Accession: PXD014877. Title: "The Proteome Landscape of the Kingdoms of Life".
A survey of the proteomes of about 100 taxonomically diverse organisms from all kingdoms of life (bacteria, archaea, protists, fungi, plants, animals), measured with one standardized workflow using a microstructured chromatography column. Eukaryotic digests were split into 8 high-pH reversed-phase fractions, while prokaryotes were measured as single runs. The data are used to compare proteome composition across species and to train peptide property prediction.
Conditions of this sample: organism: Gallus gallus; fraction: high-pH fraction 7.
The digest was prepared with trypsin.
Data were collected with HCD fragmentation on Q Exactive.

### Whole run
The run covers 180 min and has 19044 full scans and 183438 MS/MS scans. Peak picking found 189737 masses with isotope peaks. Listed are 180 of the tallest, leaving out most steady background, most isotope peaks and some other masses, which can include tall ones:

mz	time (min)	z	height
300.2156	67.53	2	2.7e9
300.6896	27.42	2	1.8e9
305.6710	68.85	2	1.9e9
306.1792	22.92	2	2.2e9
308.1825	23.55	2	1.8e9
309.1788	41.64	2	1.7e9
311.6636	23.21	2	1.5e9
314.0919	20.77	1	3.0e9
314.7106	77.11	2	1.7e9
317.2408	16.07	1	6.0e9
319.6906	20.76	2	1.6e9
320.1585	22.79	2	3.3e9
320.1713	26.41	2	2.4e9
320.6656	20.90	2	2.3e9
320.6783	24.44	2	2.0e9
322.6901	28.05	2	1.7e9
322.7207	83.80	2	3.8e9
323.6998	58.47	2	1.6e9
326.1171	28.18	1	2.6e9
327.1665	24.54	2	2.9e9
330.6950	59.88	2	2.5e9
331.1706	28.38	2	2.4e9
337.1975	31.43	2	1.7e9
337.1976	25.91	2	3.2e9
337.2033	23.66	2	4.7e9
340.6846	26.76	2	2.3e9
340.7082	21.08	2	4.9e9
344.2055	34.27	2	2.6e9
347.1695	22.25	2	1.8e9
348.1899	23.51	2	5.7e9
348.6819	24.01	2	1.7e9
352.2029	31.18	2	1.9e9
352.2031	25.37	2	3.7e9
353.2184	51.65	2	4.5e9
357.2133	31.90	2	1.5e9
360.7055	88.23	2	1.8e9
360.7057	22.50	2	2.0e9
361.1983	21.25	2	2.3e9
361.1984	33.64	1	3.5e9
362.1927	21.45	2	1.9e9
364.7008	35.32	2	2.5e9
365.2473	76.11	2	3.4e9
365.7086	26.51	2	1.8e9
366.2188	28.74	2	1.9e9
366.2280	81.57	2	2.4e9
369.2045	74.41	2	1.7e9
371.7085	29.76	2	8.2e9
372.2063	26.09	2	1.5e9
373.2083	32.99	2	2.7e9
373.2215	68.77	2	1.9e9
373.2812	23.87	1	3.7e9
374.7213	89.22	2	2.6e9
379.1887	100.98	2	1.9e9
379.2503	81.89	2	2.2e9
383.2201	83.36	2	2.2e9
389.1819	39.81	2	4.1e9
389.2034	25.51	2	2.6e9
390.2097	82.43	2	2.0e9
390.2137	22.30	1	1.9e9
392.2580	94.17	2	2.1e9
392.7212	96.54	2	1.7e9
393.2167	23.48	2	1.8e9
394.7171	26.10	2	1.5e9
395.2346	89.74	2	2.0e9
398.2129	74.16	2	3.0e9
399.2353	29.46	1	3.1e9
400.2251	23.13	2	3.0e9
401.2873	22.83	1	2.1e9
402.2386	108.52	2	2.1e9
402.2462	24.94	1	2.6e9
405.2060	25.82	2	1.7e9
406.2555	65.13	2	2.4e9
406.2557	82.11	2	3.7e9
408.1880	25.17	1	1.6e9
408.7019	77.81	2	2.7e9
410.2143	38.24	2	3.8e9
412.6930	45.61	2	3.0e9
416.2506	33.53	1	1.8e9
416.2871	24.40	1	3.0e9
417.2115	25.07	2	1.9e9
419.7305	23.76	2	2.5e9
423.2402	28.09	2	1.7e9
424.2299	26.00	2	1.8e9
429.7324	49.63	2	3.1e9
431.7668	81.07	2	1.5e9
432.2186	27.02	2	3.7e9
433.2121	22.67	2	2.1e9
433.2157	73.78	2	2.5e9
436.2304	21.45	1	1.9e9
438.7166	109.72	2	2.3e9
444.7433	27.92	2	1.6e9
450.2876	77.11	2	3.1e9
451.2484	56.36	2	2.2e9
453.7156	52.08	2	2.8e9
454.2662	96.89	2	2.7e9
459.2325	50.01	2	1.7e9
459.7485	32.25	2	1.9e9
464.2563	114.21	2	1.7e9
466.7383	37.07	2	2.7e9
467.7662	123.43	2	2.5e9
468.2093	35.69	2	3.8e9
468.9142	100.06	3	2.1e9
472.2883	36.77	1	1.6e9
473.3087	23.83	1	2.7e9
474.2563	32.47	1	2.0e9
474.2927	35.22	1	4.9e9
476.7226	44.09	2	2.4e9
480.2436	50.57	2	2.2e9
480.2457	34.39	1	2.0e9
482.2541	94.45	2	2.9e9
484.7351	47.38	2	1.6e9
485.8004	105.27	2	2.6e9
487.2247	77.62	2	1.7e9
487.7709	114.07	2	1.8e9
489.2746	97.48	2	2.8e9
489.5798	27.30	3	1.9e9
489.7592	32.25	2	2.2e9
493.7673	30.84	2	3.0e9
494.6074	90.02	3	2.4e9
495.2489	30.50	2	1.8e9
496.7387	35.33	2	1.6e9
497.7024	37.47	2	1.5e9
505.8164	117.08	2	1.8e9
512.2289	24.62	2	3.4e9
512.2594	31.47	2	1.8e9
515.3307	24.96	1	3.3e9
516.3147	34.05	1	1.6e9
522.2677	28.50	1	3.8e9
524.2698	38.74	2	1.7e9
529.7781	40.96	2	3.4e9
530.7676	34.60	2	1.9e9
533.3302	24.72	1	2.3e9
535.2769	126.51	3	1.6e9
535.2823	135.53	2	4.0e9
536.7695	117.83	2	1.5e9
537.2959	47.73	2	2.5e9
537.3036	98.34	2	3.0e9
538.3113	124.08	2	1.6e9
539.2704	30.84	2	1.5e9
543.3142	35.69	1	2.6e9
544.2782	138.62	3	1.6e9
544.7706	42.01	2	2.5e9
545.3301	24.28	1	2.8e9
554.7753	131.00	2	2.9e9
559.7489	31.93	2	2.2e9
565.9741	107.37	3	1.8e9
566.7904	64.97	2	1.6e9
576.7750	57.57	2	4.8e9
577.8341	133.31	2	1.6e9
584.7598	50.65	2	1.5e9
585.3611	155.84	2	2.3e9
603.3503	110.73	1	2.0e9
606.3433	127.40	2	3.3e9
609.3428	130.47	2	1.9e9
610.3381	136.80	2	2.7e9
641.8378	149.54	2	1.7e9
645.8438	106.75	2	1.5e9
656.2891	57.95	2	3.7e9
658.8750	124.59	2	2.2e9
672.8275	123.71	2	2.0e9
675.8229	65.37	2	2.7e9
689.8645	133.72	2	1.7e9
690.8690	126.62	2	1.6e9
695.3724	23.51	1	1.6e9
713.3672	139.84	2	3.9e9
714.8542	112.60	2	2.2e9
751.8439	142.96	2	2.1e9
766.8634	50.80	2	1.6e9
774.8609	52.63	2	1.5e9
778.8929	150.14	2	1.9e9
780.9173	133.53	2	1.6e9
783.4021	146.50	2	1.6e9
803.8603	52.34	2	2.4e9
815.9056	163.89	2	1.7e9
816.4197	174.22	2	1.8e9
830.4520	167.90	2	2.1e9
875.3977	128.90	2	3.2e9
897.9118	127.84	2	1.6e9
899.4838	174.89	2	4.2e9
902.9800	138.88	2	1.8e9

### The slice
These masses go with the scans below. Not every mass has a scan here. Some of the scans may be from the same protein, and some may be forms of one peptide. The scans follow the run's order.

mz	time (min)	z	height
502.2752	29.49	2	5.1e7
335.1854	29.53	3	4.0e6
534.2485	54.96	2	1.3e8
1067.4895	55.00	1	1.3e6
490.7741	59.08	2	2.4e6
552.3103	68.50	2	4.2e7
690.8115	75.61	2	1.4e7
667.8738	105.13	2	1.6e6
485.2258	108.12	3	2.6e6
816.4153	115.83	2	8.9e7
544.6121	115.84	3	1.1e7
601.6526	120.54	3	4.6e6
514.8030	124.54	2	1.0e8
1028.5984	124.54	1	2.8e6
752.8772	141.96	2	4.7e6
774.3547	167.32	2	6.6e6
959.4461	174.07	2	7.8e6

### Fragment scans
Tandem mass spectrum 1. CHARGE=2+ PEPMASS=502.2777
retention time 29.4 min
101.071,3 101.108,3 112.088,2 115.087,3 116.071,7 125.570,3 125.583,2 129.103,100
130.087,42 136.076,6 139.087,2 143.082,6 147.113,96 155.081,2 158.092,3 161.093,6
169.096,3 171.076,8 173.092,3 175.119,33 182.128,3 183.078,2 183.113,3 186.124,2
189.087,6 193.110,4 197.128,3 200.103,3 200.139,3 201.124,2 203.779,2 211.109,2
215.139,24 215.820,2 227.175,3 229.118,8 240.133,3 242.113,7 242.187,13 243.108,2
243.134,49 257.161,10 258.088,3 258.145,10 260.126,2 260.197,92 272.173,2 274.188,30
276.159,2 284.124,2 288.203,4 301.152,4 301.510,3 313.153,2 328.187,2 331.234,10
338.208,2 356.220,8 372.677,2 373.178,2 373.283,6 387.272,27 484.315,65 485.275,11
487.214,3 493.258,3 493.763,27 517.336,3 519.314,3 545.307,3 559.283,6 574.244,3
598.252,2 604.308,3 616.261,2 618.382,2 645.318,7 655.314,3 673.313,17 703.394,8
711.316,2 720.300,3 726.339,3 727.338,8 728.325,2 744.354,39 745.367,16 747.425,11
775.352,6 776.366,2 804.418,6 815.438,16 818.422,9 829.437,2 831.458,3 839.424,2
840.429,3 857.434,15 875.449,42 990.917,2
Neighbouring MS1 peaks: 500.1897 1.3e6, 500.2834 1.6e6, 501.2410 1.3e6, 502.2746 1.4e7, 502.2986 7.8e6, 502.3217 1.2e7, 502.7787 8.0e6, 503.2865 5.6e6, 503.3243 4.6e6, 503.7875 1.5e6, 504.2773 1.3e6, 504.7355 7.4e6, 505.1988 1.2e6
Best hit: KGDADSVAIK
Confidence: good
Could also be: n/a
Source protein: DNA topoisomerase 2-beta (TOP2B, O42131)
Fragment matches: a1 = 101.108, y1-H2O = 129.103, y1-NH3 = 130.087, y1 = 147.113, b2-NH3 = 169.096, b2 = 186.124, int. SVA-H2O = 240.133, y2-H2O = 242.187, int. SVA = 258.145, y2 = 260.197, b3-NH3 = 284.124, b3 = 301.152, y3 = 331.234, b8++ = 372.677, b5 = 487.214, parent-NH3++ = 493.763, y5 = 517.336, b6 = 574.244, a7 = 645.318, b7-H2O = 655.314, b7 = 673.313, y7 = 703.394, b8-H2O = 726.339, b8-NH3 = 727.338, b8 = 744.354, y8 = 818.422, a9 = 829.437, b9-H2O = 839.424, b9 = 857.434, y9 = 875.449

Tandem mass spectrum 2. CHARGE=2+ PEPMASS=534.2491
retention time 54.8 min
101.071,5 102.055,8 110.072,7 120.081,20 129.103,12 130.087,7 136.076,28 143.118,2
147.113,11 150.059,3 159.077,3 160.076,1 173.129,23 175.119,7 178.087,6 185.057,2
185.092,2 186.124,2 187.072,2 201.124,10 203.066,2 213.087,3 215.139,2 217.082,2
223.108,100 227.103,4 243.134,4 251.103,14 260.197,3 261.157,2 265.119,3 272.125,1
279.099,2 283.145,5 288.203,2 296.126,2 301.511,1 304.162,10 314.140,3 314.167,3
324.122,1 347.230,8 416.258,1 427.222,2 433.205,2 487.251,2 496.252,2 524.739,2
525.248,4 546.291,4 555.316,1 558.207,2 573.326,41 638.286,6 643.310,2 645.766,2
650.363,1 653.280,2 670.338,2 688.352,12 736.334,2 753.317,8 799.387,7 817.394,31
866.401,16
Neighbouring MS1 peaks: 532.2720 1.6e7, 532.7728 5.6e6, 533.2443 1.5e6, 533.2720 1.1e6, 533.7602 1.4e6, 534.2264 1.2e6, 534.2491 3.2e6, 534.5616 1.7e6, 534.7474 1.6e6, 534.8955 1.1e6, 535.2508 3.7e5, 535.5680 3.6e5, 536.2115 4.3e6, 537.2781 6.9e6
Best hit: SYEDPESLK
Confidence: firm
Could also be: n/a
Source protein: DNA topoisomerase 2-beta (TOP2B, O42131)
Fragment matches: imm. E = 102.055, y1-H2O = 129.103, y1-NH3 = 130.087, imm. Y = 136.076, y1 = 147.113, int. SL-CO = 173.129, int. DP-CO = 185.092, int. SL = 201.124, int. DP = 213.087, int. ES = 217.082, a2 = 223.108, int. PE = 227.103, b2 = 251.103, y2 = 260.197, y3 = 347.230, int. PESL = 427.222, parent-H2O++ = 525.248, y5-H2O = 555.316, y5 = 573.326, y6-H2O = 670.338, y6 = 688.352, y7-H2O = 799.387, y7 = 817.394

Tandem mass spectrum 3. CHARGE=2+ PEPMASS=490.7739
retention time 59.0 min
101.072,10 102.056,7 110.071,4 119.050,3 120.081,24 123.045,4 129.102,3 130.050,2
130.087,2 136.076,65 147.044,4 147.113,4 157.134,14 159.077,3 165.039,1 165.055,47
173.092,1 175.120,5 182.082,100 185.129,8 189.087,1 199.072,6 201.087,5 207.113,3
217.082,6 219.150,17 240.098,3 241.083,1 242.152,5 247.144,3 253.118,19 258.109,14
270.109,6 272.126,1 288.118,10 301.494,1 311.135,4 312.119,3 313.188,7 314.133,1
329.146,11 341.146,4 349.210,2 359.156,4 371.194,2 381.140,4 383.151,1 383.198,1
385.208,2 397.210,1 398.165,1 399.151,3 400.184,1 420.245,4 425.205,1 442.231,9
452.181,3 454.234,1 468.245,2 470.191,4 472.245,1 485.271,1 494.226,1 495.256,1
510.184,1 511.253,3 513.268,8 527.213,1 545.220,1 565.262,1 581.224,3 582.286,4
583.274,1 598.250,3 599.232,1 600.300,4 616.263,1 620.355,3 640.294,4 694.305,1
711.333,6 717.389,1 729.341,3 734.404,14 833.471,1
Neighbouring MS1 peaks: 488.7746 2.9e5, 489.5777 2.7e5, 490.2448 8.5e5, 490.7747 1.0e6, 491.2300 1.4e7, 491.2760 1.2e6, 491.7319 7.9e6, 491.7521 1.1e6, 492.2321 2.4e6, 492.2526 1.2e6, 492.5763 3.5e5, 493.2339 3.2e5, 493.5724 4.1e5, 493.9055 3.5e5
Best hit: FVNSIATTK
Confidence: fair
Could also be: n/a
Source protein: DNA topoisomerase 2-beta (TOP2B, O42131) (or a close relative), if the peptide is right
Fragment matches: imm. F = 120.081, y1-H2O = 129.102, y1-NH3 = 130.087, y1 = 147.113, a2 = 219.150, b2 = 247.144, y3 = 349.210, y4 = 420.245, y6 = 620.355, y7 = 734.404, y8 = 833.471

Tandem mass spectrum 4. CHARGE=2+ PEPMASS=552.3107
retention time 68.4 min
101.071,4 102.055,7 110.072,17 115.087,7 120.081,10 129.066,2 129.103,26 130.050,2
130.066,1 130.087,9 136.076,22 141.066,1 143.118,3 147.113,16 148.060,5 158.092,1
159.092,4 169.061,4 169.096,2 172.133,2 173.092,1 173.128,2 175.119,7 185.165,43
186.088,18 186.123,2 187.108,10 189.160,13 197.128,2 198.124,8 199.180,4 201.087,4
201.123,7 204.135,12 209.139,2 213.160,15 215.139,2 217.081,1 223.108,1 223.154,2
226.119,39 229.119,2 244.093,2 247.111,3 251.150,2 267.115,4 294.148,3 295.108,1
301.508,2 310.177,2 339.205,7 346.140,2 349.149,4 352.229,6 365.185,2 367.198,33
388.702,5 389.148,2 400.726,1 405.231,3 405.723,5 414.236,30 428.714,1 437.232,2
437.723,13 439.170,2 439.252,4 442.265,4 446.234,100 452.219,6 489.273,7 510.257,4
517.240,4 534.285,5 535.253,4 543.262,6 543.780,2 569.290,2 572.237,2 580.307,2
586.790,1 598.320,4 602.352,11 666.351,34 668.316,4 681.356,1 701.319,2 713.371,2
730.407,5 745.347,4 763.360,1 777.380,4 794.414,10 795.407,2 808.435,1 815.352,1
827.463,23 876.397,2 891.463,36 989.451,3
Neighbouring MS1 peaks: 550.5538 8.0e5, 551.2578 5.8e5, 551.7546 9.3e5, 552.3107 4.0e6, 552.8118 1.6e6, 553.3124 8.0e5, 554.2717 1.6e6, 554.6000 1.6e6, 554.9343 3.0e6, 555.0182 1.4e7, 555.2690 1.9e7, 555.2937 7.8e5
Best hit: IVPQITSAM[Oxidation]K
Confidence: firm
Could also be: n/a
Source protein: DNA topoisomerase 2-beta (TOP2B, O42131)
Fragment matches: imm. Q = 101.071, y1-H2O = 129.103, y1-NH3 = 130.087, y1 = 147.113, a2 = 185.165, b2 = 213.160, y2 = 294.148, int. PQI = 339.205, y3 = 365.185, y7-H2O++ = 388.702, y8-CH4SO++ = 414.236, y8-H2O++ = 437.232, y8-NH3++ = 437.723, y8++ = 446.234, y4 = 452.219, y5-H2O = 535.253, int. PQITSA = 598.320, y6-CH4SO = 602.352, y6 = 666.351, y7-CH4SO = 730.407, y7-NH3 = 777.380, y7 = 794.414, y8-CH4SO = 827.463, y8 = 891.463

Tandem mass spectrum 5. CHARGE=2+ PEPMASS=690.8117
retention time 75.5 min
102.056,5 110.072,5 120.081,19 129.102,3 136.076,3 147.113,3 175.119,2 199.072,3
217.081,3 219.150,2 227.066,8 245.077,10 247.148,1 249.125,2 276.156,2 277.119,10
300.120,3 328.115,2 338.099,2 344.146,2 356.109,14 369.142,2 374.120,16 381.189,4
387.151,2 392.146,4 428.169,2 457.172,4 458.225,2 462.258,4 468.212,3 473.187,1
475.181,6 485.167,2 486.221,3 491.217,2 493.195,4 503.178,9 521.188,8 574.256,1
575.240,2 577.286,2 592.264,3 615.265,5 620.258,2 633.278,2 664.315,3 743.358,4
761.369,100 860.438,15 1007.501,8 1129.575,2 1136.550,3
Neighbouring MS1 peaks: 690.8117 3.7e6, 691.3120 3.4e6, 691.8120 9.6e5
Best hit: EDEFVPSDSVEK
Confidence: firm
Could also be: n/a
Source protein: DNA topoisomerase 2-beta (TOP2B, O42131)
Fragment matches: a1 = 102.056, imm. F = 120.081, y1-H2O = 129.102, y1 = 147.113, a2 = 217.081, b2-H2O = 227.066, b2 = 245.077, int. EF-CO = 249.125, y2 = 276.156, int. EF = 277.119, int. PSD = 300.120, b3-H2O = 356.109, b3 = 374.120, y7++ = 381.189, int. PSDS = 387.151, int. DEF = 392.146, y4 = 462.258, int. PSDSV = 486.221, int. DEFV = 491.217, a4 = 493.195, b4-H2O = 503.178, b4 = 521.188, y5 = 577.286, a5 = 592.264, int. PSDSVE = 615.265, b5 = 620.258, y6 = 664.315, y7-H2O = 743.358, y7 = 761.369, y8 = 860.438, y9 = 1007.501, y10 = 1136.550

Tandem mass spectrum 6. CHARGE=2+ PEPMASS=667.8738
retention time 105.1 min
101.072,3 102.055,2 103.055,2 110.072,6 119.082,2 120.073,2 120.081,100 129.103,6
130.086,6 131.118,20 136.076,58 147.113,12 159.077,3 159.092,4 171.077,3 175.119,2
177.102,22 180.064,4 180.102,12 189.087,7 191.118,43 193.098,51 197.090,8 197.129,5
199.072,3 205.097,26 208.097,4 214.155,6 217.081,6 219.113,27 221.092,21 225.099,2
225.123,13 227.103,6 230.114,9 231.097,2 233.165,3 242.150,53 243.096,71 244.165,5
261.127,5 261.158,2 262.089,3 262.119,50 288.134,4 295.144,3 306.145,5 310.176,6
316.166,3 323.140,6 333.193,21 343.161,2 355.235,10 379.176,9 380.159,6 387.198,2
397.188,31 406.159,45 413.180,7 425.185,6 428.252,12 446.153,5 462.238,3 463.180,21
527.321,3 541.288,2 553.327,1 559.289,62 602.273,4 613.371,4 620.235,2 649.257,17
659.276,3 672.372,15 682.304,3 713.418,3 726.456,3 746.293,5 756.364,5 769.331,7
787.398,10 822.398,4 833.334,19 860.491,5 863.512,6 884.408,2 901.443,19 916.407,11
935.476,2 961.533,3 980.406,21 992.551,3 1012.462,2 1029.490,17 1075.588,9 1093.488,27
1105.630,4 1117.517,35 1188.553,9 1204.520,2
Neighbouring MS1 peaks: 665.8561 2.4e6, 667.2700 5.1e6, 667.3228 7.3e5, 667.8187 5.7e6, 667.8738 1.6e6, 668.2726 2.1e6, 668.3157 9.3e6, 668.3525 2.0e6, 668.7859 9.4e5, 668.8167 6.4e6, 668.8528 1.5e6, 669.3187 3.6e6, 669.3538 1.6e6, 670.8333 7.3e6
Best hit: TQLEHILLRPD
Confidence: speculative
Could also be: n/a
Source protein: DNA topoisomerase 2-beta (TOP2B, O42131) (or a close relative), if the peptide is right
Fragment matches: imm. Q = 101.072, imm. E = 102.055, imm. H = 110.072, b2 = 230.114, y2 = 231.097, y3 = 387.198, y9++ = 553.327, y5 = 613.371, y6 = 726.456, y7 = 863.512, y8 = 992.551, y9 = 1105.630

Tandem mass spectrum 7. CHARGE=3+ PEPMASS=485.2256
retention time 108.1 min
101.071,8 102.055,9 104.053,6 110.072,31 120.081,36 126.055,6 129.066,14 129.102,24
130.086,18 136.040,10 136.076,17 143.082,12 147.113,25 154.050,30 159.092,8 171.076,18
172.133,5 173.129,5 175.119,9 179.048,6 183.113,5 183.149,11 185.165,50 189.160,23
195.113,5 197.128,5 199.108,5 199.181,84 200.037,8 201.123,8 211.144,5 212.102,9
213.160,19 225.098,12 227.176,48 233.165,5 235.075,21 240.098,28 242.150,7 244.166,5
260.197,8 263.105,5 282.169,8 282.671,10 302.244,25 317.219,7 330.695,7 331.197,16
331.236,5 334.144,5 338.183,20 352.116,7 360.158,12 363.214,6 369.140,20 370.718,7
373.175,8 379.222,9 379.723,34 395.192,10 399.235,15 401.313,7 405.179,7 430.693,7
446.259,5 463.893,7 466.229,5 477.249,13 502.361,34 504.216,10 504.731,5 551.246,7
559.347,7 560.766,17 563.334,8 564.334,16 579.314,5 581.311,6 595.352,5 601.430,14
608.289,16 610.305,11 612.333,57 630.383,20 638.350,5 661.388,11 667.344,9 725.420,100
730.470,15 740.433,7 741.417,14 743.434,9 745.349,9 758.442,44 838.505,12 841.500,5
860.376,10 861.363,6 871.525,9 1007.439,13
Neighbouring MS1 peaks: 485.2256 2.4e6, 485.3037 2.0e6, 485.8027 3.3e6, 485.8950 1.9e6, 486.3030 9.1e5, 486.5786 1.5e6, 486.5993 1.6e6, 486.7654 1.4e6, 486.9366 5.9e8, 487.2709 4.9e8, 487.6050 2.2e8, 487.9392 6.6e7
Best hit: SM[Oxidation]VLFDHMGC[Carbamidomethyl]LK
Confidence: firm
Could also be: n/a
Source protein: DNA topoisomerase 2-beta (TOP2B, O42131)
Fragment matches: imm. M = 104.053, imm. H = 110.072, imm. F = 120.081, y1-H2O = 129.102, y1-NH3 = 130.086, y1 = 147.113, b2-CH4SO = 171.076, b2 = 235.075, y2 = 260.197, b3 = 334.144, y6++ = 373.175, y7++ = 430.693, parent-CH4SO+++ = 463.893, y4 = 477.249, y9++ = 560.766, y5 = 608.289, y10++ = 610.305, y6 = 745.349, y7 = 860.376, y8 = 1007.439

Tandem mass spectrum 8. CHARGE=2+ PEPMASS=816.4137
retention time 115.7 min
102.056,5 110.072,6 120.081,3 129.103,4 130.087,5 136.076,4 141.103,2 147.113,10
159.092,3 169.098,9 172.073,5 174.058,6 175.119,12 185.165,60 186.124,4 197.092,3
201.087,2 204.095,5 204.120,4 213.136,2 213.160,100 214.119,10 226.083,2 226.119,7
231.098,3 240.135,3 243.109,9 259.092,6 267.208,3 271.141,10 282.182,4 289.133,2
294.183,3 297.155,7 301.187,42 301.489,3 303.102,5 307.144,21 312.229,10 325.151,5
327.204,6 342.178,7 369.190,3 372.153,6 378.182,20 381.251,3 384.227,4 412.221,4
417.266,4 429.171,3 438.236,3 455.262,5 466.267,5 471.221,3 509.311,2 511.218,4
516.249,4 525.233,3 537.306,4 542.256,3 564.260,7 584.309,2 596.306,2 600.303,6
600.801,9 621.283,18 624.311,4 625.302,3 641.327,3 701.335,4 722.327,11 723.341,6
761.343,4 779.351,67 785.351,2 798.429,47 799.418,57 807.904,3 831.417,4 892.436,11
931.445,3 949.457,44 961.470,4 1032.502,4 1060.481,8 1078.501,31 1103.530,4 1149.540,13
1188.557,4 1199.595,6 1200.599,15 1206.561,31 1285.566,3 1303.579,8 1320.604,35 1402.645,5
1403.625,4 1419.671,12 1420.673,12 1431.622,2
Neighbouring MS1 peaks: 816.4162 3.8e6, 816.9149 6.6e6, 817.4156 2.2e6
Best hit: VLVNGAEGIGTGWAC[Carbamidomethyl]K
Confidence: firm
Could also be: n/a
Source protein: DNA topoisomerase 2-beta (TOP2B, O42131)
Fragment matches: imm. E = 102.056, y1-H2O = 129.103, y1-NH3 = 130.087, y1 = 147.113, imm. W = 159.092, int. NG = 172.073, a2 = 185.165, int. VN-CO = 186.124, int. AE = 201.087, b2 = 213.160, int. VN = 214.119, int. NGA = 243.109, int. VNG = 271.141, y2-H2O = 289.133, y2 = 307.144, b3 = 312.229, int. LVN = 327.204, int. VNGA = 342.178, int. NGAE = 372.153, y3 = 378.182, int. LVNG = 384.227, b5-NH3 = 466.267, b6-NH3 = 537.306, y4 = 564.260, y5 = 621.283, y14-H2O++ = 701.335, y6 = 722.327, y7-H2O = 761.343, y7 = 779.351, parent-NH3++ = 807.904, y8 = 892.436, y9-H2O = 931.445, y9 = 949.457, y10-H2O = 1060.481, y10 = 1078.501, y11 = 1149.540, y12-H2O = 1188.557, y12 = 1206.561, y13-NH3 = 1303.579, y13 = 1320.604, y14-NH3 = 1402.645, y14 = 1419.671, y14 M+1 = 1420.673

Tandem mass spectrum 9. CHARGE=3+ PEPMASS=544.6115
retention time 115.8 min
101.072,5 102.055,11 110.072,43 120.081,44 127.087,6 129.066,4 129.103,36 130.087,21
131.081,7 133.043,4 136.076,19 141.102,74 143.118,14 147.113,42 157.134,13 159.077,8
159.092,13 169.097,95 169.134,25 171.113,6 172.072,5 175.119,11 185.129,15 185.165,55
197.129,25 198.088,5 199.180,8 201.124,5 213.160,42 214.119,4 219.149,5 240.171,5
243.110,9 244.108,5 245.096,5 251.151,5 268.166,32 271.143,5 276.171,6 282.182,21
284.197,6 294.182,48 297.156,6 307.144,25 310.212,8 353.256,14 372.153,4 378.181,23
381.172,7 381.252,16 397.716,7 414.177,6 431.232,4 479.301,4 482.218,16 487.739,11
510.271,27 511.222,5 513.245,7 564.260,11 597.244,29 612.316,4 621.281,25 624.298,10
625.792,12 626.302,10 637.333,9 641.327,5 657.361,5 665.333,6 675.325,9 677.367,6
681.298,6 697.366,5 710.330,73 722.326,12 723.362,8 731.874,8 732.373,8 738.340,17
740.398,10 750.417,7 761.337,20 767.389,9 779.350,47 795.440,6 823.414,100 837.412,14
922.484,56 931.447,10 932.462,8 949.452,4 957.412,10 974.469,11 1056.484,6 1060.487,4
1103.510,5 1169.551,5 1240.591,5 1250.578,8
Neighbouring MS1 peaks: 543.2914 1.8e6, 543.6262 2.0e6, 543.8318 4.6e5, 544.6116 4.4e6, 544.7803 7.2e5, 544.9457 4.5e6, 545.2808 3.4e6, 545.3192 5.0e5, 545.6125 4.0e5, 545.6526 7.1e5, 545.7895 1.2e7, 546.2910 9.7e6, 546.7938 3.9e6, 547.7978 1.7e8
Same neutral mass as scan 8, at another charge and at about the same time. Recurring here: that scan's y1, y2, y3, y4, y5, y6, y7 and y9.
Best hit: VLVNGAEGIGTGWAC[Carbamidomethyl]K
Confidence: firm
Could also be: n/a
Source protein: DNA topoisomerase 2-beta (TOP2B, O42131)
Fragment matches: imm. E = 102.055, y1-H2O = 129.103, y1-NH3 = 130.087, imm. C(cam) = 133.043, y1 = 147.113, imm. W = 159.092, a2 = 185.165, b2 = 213.160, int. NGA = 243.110, int. VNG = 271.143, y2 = 307.144, int. NGAE = 372.153, y3 = 378.181, y7-H2O++ = 381.172, y4 = 564.260, y5 = 621.281, y6 = 722.326, b8-NH3 = 723.362, b8 = 740.398, y7-H2O = 761.337, y7 = 779.350, y9-H2O = 931.447, y9 = 949.452, y10-H2O = 1060.487

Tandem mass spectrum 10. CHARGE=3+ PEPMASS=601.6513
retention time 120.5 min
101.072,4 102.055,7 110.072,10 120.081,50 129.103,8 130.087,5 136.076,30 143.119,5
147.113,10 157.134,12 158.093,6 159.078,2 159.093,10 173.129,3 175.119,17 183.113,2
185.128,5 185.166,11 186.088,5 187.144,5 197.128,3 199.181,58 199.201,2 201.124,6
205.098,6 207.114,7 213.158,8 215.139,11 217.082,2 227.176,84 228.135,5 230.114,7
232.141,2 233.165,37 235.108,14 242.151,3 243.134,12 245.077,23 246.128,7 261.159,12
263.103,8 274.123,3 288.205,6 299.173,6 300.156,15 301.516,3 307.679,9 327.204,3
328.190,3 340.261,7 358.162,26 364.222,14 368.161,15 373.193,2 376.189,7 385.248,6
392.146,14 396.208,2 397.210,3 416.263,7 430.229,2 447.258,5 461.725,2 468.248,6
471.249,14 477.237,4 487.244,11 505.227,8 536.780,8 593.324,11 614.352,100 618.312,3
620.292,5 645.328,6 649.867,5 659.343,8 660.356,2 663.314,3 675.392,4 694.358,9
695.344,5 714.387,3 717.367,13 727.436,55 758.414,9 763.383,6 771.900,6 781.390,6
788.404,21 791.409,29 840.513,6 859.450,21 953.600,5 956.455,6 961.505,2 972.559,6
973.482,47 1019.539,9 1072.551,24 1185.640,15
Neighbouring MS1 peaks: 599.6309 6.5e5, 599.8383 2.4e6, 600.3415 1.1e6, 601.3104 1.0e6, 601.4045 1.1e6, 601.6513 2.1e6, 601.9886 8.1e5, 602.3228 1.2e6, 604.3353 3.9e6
Best hit: IFDEILVNAADNK[Carbamidomethyl]QR
Confidence: fair
Could also be: n/a
Source protein: DNA topoisomerase 2-beta (TOP2B, O42131) (or a close relative), if the peptide is right
Fragment matches: imm. Q = 101.072, imm. E = 102.055, imm. F = 120.081, y1-NH3 = 158.093, y1 = 175.119, a2 = 233.165, b2 = 261.159, int. LVN = 327.204, int. DEI = 358.162, b3 = 376.189, int. FDE = 392.146, y7++ = 430.229, int. DEIL = 471.249, a4 = 477.237, y8++ = 487.244, b4 = 505.227, y9++ = 536.780, y10++ = 593.324, b5 = 618.312, y11++ = 649.867, y12++ = 714.387, y5 = 717.367, y13-NH3++ = 763.383, y13++ = 771.900, y6 = 788.404, y7 = 859.450, y8-NH3 = 956.455, y8 = 973.482, y9 = 1072.551, y10 = 1185.640

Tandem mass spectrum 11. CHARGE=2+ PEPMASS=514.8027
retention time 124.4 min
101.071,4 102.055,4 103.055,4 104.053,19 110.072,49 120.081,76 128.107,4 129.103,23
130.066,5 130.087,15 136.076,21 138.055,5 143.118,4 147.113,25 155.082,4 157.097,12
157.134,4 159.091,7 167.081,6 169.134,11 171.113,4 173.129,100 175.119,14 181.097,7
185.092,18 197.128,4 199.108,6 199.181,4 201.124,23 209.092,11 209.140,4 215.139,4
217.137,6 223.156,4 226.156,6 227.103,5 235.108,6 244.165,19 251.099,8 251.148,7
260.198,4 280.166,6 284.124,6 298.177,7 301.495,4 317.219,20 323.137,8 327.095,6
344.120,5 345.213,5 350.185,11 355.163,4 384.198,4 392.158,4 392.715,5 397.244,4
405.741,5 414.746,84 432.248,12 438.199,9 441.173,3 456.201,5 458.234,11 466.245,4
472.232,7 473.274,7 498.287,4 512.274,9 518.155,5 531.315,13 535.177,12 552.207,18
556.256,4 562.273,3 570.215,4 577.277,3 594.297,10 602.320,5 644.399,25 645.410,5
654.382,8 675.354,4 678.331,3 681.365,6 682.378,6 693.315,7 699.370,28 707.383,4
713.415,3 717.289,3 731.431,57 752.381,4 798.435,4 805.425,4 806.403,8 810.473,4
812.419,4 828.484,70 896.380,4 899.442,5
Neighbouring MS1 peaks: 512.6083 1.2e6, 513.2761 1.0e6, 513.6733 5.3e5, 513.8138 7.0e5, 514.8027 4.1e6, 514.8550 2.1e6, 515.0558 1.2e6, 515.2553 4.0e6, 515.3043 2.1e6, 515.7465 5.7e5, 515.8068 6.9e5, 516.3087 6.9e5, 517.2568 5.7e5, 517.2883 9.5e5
Best hit: SIPSLVDGLK
Confidence: firm
Could also be: n/a
Source protein: DNA topoisomerase 2-beta (TOP2B, O42131) (or a close relative)
Fragment matches: y1-H2O = 129.103, y1-NH3 = 130.087, int. GL-CO = 143.118, y1 = 147.113, int. PS-CO = 157.097, int. PS-H2O = 167.081, int. GL = 171.113, a2 = 173.129, int. PS = 185.092, b2 = 201.124, y2 = 260.198, b3-H2O = 280.166, b3 = 298.177, y3 = 317.219, int. PSLV = 397.244, y8-H2O++ = 405.741, y8++ = 414.746, y4 = 432.248, int. PSLVD = 512.274, y5 = 531.315, y6 = 644.399, y7-H2O = 713.415, y7 = 731.431, y8-H2O = 810.473, y8 = 828.484

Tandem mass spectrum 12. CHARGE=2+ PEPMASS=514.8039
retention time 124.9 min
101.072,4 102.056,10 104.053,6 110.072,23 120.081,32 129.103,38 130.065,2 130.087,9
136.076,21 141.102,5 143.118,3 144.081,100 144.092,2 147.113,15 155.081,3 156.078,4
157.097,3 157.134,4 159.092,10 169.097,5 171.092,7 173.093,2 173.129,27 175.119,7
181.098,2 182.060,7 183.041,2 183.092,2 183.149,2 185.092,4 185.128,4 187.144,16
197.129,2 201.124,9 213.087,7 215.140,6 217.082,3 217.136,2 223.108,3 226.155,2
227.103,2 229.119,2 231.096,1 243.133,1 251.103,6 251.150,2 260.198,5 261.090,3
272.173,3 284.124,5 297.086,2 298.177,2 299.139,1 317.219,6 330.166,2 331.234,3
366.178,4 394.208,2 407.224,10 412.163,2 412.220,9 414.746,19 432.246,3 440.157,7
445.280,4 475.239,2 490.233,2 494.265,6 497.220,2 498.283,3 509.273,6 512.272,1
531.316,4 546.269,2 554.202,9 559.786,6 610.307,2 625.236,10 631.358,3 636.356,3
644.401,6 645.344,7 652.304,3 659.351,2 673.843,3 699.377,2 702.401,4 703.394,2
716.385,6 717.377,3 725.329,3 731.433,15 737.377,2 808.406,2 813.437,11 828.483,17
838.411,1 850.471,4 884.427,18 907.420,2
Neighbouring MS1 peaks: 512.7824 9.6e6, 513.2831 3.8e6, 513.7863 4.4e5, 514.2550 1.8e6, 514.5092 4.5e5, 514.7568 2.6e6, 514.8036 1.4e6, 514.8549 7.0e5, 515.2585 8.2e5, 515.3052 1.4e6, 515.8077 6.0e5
Same precursor as scan 11. Shared peaks include that scan's y2, y3, y4, y5, y6, y7, y8 and y8++.
Best hit: SIPSLVDGLK
Confidence: firm
Could also be: n/a
Source protein: DNA topoisomerase 2-beta (TOP2B, O42131) (or a close relative)
Fragment matches: y1-H2O = 129.103, y1-NH3 = 130.087, y1 = 147.113, a2 = 173.129, b2 = 201.124, y2 = 260.198, b3 = 298.177, y3 = 317.219, y8++ = 414.746, y4 = 432.246, y5 = 531.316, y6 = 644.401, y7 = 731.433, y8 = 828.483

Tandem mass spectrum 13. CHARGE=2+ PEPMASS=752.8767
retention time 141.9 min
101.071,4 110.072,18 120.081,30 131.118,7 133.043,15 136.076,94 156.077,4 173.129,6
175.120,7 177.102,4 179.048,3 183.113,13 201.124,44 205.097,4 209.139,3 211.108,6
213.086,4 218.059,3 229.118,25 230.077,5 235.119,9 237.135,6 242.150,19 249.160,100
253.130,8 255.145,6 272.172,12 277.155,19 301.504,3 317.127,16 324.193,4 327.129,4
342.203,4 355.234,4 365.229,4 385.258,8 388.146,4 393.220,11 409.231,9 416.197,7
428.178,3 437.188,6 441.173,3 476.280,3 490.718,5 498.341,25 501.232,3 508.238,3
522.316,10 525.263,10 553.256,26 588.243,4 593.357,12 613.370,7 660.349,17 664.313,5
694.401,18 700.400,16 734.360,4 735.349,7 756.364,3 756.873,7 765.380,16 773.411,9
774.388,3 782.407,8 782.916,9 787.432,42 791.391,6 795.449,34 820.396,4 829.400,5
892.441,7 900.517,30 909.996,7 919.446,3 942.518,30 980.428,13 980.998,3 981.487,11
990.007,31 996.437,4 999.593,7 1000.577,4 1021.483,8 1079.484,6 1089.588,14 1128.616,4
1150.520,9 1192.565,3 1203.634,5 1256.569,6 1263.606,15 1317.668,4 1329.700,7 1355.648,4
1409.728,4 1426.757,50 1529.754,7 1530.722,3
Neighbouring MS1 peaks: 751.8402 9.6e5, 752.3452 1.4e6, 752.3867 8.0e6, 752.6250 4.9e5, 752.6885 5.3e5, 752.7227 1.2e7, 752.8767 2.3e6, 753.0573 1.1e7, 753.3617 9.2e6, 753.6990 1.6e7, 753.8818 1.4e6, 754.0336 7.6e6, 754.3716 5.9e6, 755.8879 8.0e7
Best hit: LQLEETMPSPFGR
Confidence: fair
Could also be: n/a
Source protein: DNA topoisomerase 2-beta (TOP2B, O42131), if the peptide is right
Fragment matches: imm. Q = 101.071, imm. F = 120.081, y1 = 175.120, b2 = 242.150, b3 = 355.234, y6 = 660.349, y7 = 791.391, y8 = 892.441, y9 = 1021.483, y10 = 1150.520, y11 = 1263.606
Another precursor seems to contribute: YIC[Carbamidomethyl]GVVHPSNEVLSSDILPR (3+), giving y2 = 272.172, b2 = 277.155, y3 = 385.258, b3 = 437.188, y4 = 498.341, y5 = 613.370, y6 = 700.400, y7 = 787.432, b7 = 829.400, y8 = 900.517, y9 = 999.593, b11 = 1256.569, y12 = 1329.700, b12 = 1355.648, y13 = 1426.757

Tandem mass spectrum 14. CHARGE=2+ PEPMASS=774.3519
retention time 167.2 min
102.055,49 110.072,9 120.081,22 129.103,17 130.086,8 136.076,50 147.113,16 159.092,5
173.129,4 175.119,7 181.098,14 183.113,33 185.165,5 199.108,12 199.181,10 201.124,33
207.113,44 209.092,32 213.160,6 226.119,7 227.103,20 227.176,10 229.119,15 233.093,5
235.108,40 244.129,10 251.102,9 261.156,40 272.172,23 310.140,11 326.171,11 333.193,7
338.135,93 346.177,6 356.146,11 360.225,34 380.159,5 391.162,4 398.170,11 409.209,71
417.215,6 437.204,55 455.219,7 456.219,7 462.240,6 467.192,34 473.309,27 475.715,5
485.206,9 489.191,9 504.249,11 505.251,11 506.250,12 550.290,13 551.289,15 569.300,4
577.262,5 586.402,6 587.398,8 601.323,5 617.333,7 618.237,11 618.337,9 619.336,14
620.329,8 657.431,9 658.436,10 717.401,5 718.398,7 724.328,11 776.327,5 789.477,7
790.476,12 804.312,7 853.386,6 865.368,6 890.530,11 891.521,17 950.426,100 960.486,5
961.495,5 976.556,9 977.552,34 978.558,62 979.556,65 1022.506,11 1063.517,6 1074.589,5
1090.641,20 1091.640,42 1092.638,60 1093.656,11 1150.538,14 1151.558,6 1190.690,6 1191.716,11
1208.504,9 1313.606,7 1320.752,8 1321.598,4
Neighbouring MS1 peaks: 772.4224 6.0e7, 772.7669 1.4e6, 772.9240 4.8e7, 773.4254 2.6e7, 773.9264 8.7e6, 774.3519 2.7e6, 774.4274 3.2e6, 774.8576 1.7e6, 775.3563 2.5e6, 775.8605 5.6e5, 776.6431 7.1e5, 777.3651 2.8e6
Best hit: SFYSIPEFDEWK
Confidence: good
Could also be: n/a
Source protein: DNA topoisomerase 2-beta (TOP2B, O42131)
Fragment matches: imm. E = 102.055, imm. F = 120.081, y1-H2O = 129.103, y1-NH3 = 130.086, imm. Y = 136.076, y1 = 147.113, imm. W = 159.092, a2 = 207.113, b2 = 235.108, y2 = 333.193, b3-H2O = 380.159, b3 = 398.170, y3 = 462.240, b4-H2O = 467.192, y7++ = 475.715, b4 = 485.206, y4 = 577.262, int. PEFDE = 618.237, y5 = 724.328, y6 = 853.386, y7 = 950.426, y8 = 1063.517, y9 = 1150.538, y10 = 1313.606

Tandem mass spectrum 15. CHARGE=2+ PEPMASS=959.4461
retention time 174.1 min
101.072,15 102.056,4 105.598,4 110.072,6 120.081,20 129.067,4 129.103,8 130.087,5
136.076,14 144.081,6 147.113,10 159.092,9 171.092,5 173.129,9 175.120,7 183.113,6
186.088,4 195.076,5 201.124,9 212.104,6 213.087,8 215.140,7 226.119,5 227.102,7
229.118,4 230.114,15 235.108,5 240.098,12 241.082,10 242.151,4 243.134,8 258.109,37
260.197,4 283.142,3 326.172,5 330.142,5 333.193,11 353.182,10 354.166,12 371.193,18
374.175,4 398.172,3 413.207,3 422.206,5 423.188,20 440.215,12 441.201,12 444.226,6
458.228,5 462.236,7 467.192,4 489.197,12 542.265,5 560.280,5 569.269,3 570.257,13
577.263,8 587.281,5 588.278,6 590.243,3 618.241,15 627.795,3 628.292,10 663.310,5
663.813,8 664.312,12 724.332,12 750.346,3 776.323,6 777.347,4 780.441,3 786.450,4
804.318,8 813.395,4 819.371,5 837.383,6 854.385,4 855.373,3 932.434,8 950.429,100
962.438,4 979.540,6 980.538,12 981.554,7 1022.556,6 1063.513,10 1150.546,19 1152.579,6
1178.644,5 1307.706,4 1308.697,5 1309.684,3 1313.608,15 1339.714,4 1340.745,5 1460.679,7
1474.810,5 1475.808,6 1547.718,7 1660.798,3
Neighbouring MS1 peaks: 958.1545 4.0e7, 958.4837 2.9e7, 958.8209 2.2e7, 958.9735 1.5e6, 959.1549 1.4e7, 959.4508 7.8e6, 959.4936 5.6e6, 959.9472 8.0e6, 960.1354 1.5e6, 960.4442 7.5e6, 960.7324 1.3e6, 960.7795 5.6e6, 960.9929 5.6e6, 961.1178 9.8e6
Relative to scan 14, the neutral mass is about 370.19 Da heavier. Recurring here: scan 14's y2, y3, y4, y5, y7, y8, y9 and y10.
Best hit: QELSFYSIPEFDEWK
Confidence: firm
Could also be: n/a
Source protein: DNA topoisomerase 2-beta (TOP2B, O42131)
Fragment matches: a1 = 101.072, imm. E = 102.056, imm. F = 120.081, y1-H2O = 129.103, y1-NH3 = 130.087, imm. Y = 136.076, y1 = 147.113, imm. W = 159.092, int. LS-CO = 173.129, int. LS-H2O = 183.113, int. LS = 201.124, int. EL-CO = 215.140, int. PE = 227.102, a2 = 230.114, int. SF = 235.108, b2-H2O = 240.098, b2-NH3 = 241.082, int. EL = 243.134, b2 = 258.109, y2 = 333.193, b3-H2O = 353.182, b3-NH3 = 354.166, b3 = 371.193, int. PEF = 374.175, int. SFY = 398.172, b4-H2O = 440.215, b4-NH3 = 441.201, y3-H2O = 444.226, b4 = 458.228, y3 = 462.236, int. PEFD = 489.197, y4 = 577.263, b5-H2O = 587.281, int. PEFDE = 618.241, y5 = 724.332, b6-H2O = 750.346, int. PEFDEW = 804.318, b7-H2O = 837.383, y7 = 950.429, y8 = 1063.513, y9 = 1150.546, y10 = 1313.608, y11 = 1460.679, y12 = 1547.718, y13 = 1660.798

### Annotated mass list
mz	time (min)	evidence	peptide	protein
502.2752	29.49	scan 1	KGDADSVAIK	TOP2B
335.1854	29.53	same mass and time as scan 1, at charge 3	KGDADSVAIK	TOP2B
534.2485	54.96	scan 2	SYEDPESLK	TOP2B
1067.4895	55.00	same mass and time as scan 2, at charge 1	SYEDPESLK	TOP2B
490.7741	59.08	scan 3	FVNSIATTK (uncertain)	TOP2B (or a close relative), if the peptide is right
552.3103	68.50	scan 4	IVPQITSAM[Oxidation]K	TOP2B
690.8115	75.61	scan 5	EDEFVPSDSVEK	TOP2B
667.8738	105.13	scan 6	TQLEHILLRPD (only a guess)	TOP2B (or a close relative), if the peptide is right
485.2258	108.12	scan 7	SM[Oxidation]VLFDHMGC[Carbamidomethyl]LK	TOP2B
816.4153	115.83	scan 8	VLVNGAEGIGTGWAC[Carbamidomethyl]K	TOP2B
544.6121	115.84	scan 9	VLVNGAEGIGTGWAC[Carbamidomethyl]K	TOP2B
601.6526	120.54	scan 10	IFDEILVNAADNK[Carbamidomethyl]QR (uncertain)	TOP2B (or a close relative), if the peptide is right
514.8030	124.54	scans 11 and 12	SIPSLVDGLK	TOP2B (or a close relative)
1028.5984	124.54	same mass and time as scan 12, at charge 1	SIPSLVDGLK	TOP2B (or a close relative)
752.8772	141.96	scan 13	LQLEETMPSPFGR (uncertain)	TOP2B, if the peptide is right
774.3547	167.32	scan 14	SFYSIPEFDEWK	TOP2B
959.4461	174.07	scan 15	QELSFYSIPEFDEWK	TOP2B

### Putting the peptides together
- Scans 1, 2, 4, 5, 7, 8, 9, 11, 12, 14 and 15: 9 peptides of DNA topoisomerase 2-beta (TOP2B, O42131). These scans cover residues 547-555, 611-625, 740-749, 874-889, 1025-1036, 1247-1256, 1268-1277 and 1413-1424 of its 1627 residues. 1 of the peptides could also come from a close relative. Scans 3, 6, 10 and 13 may belong here too.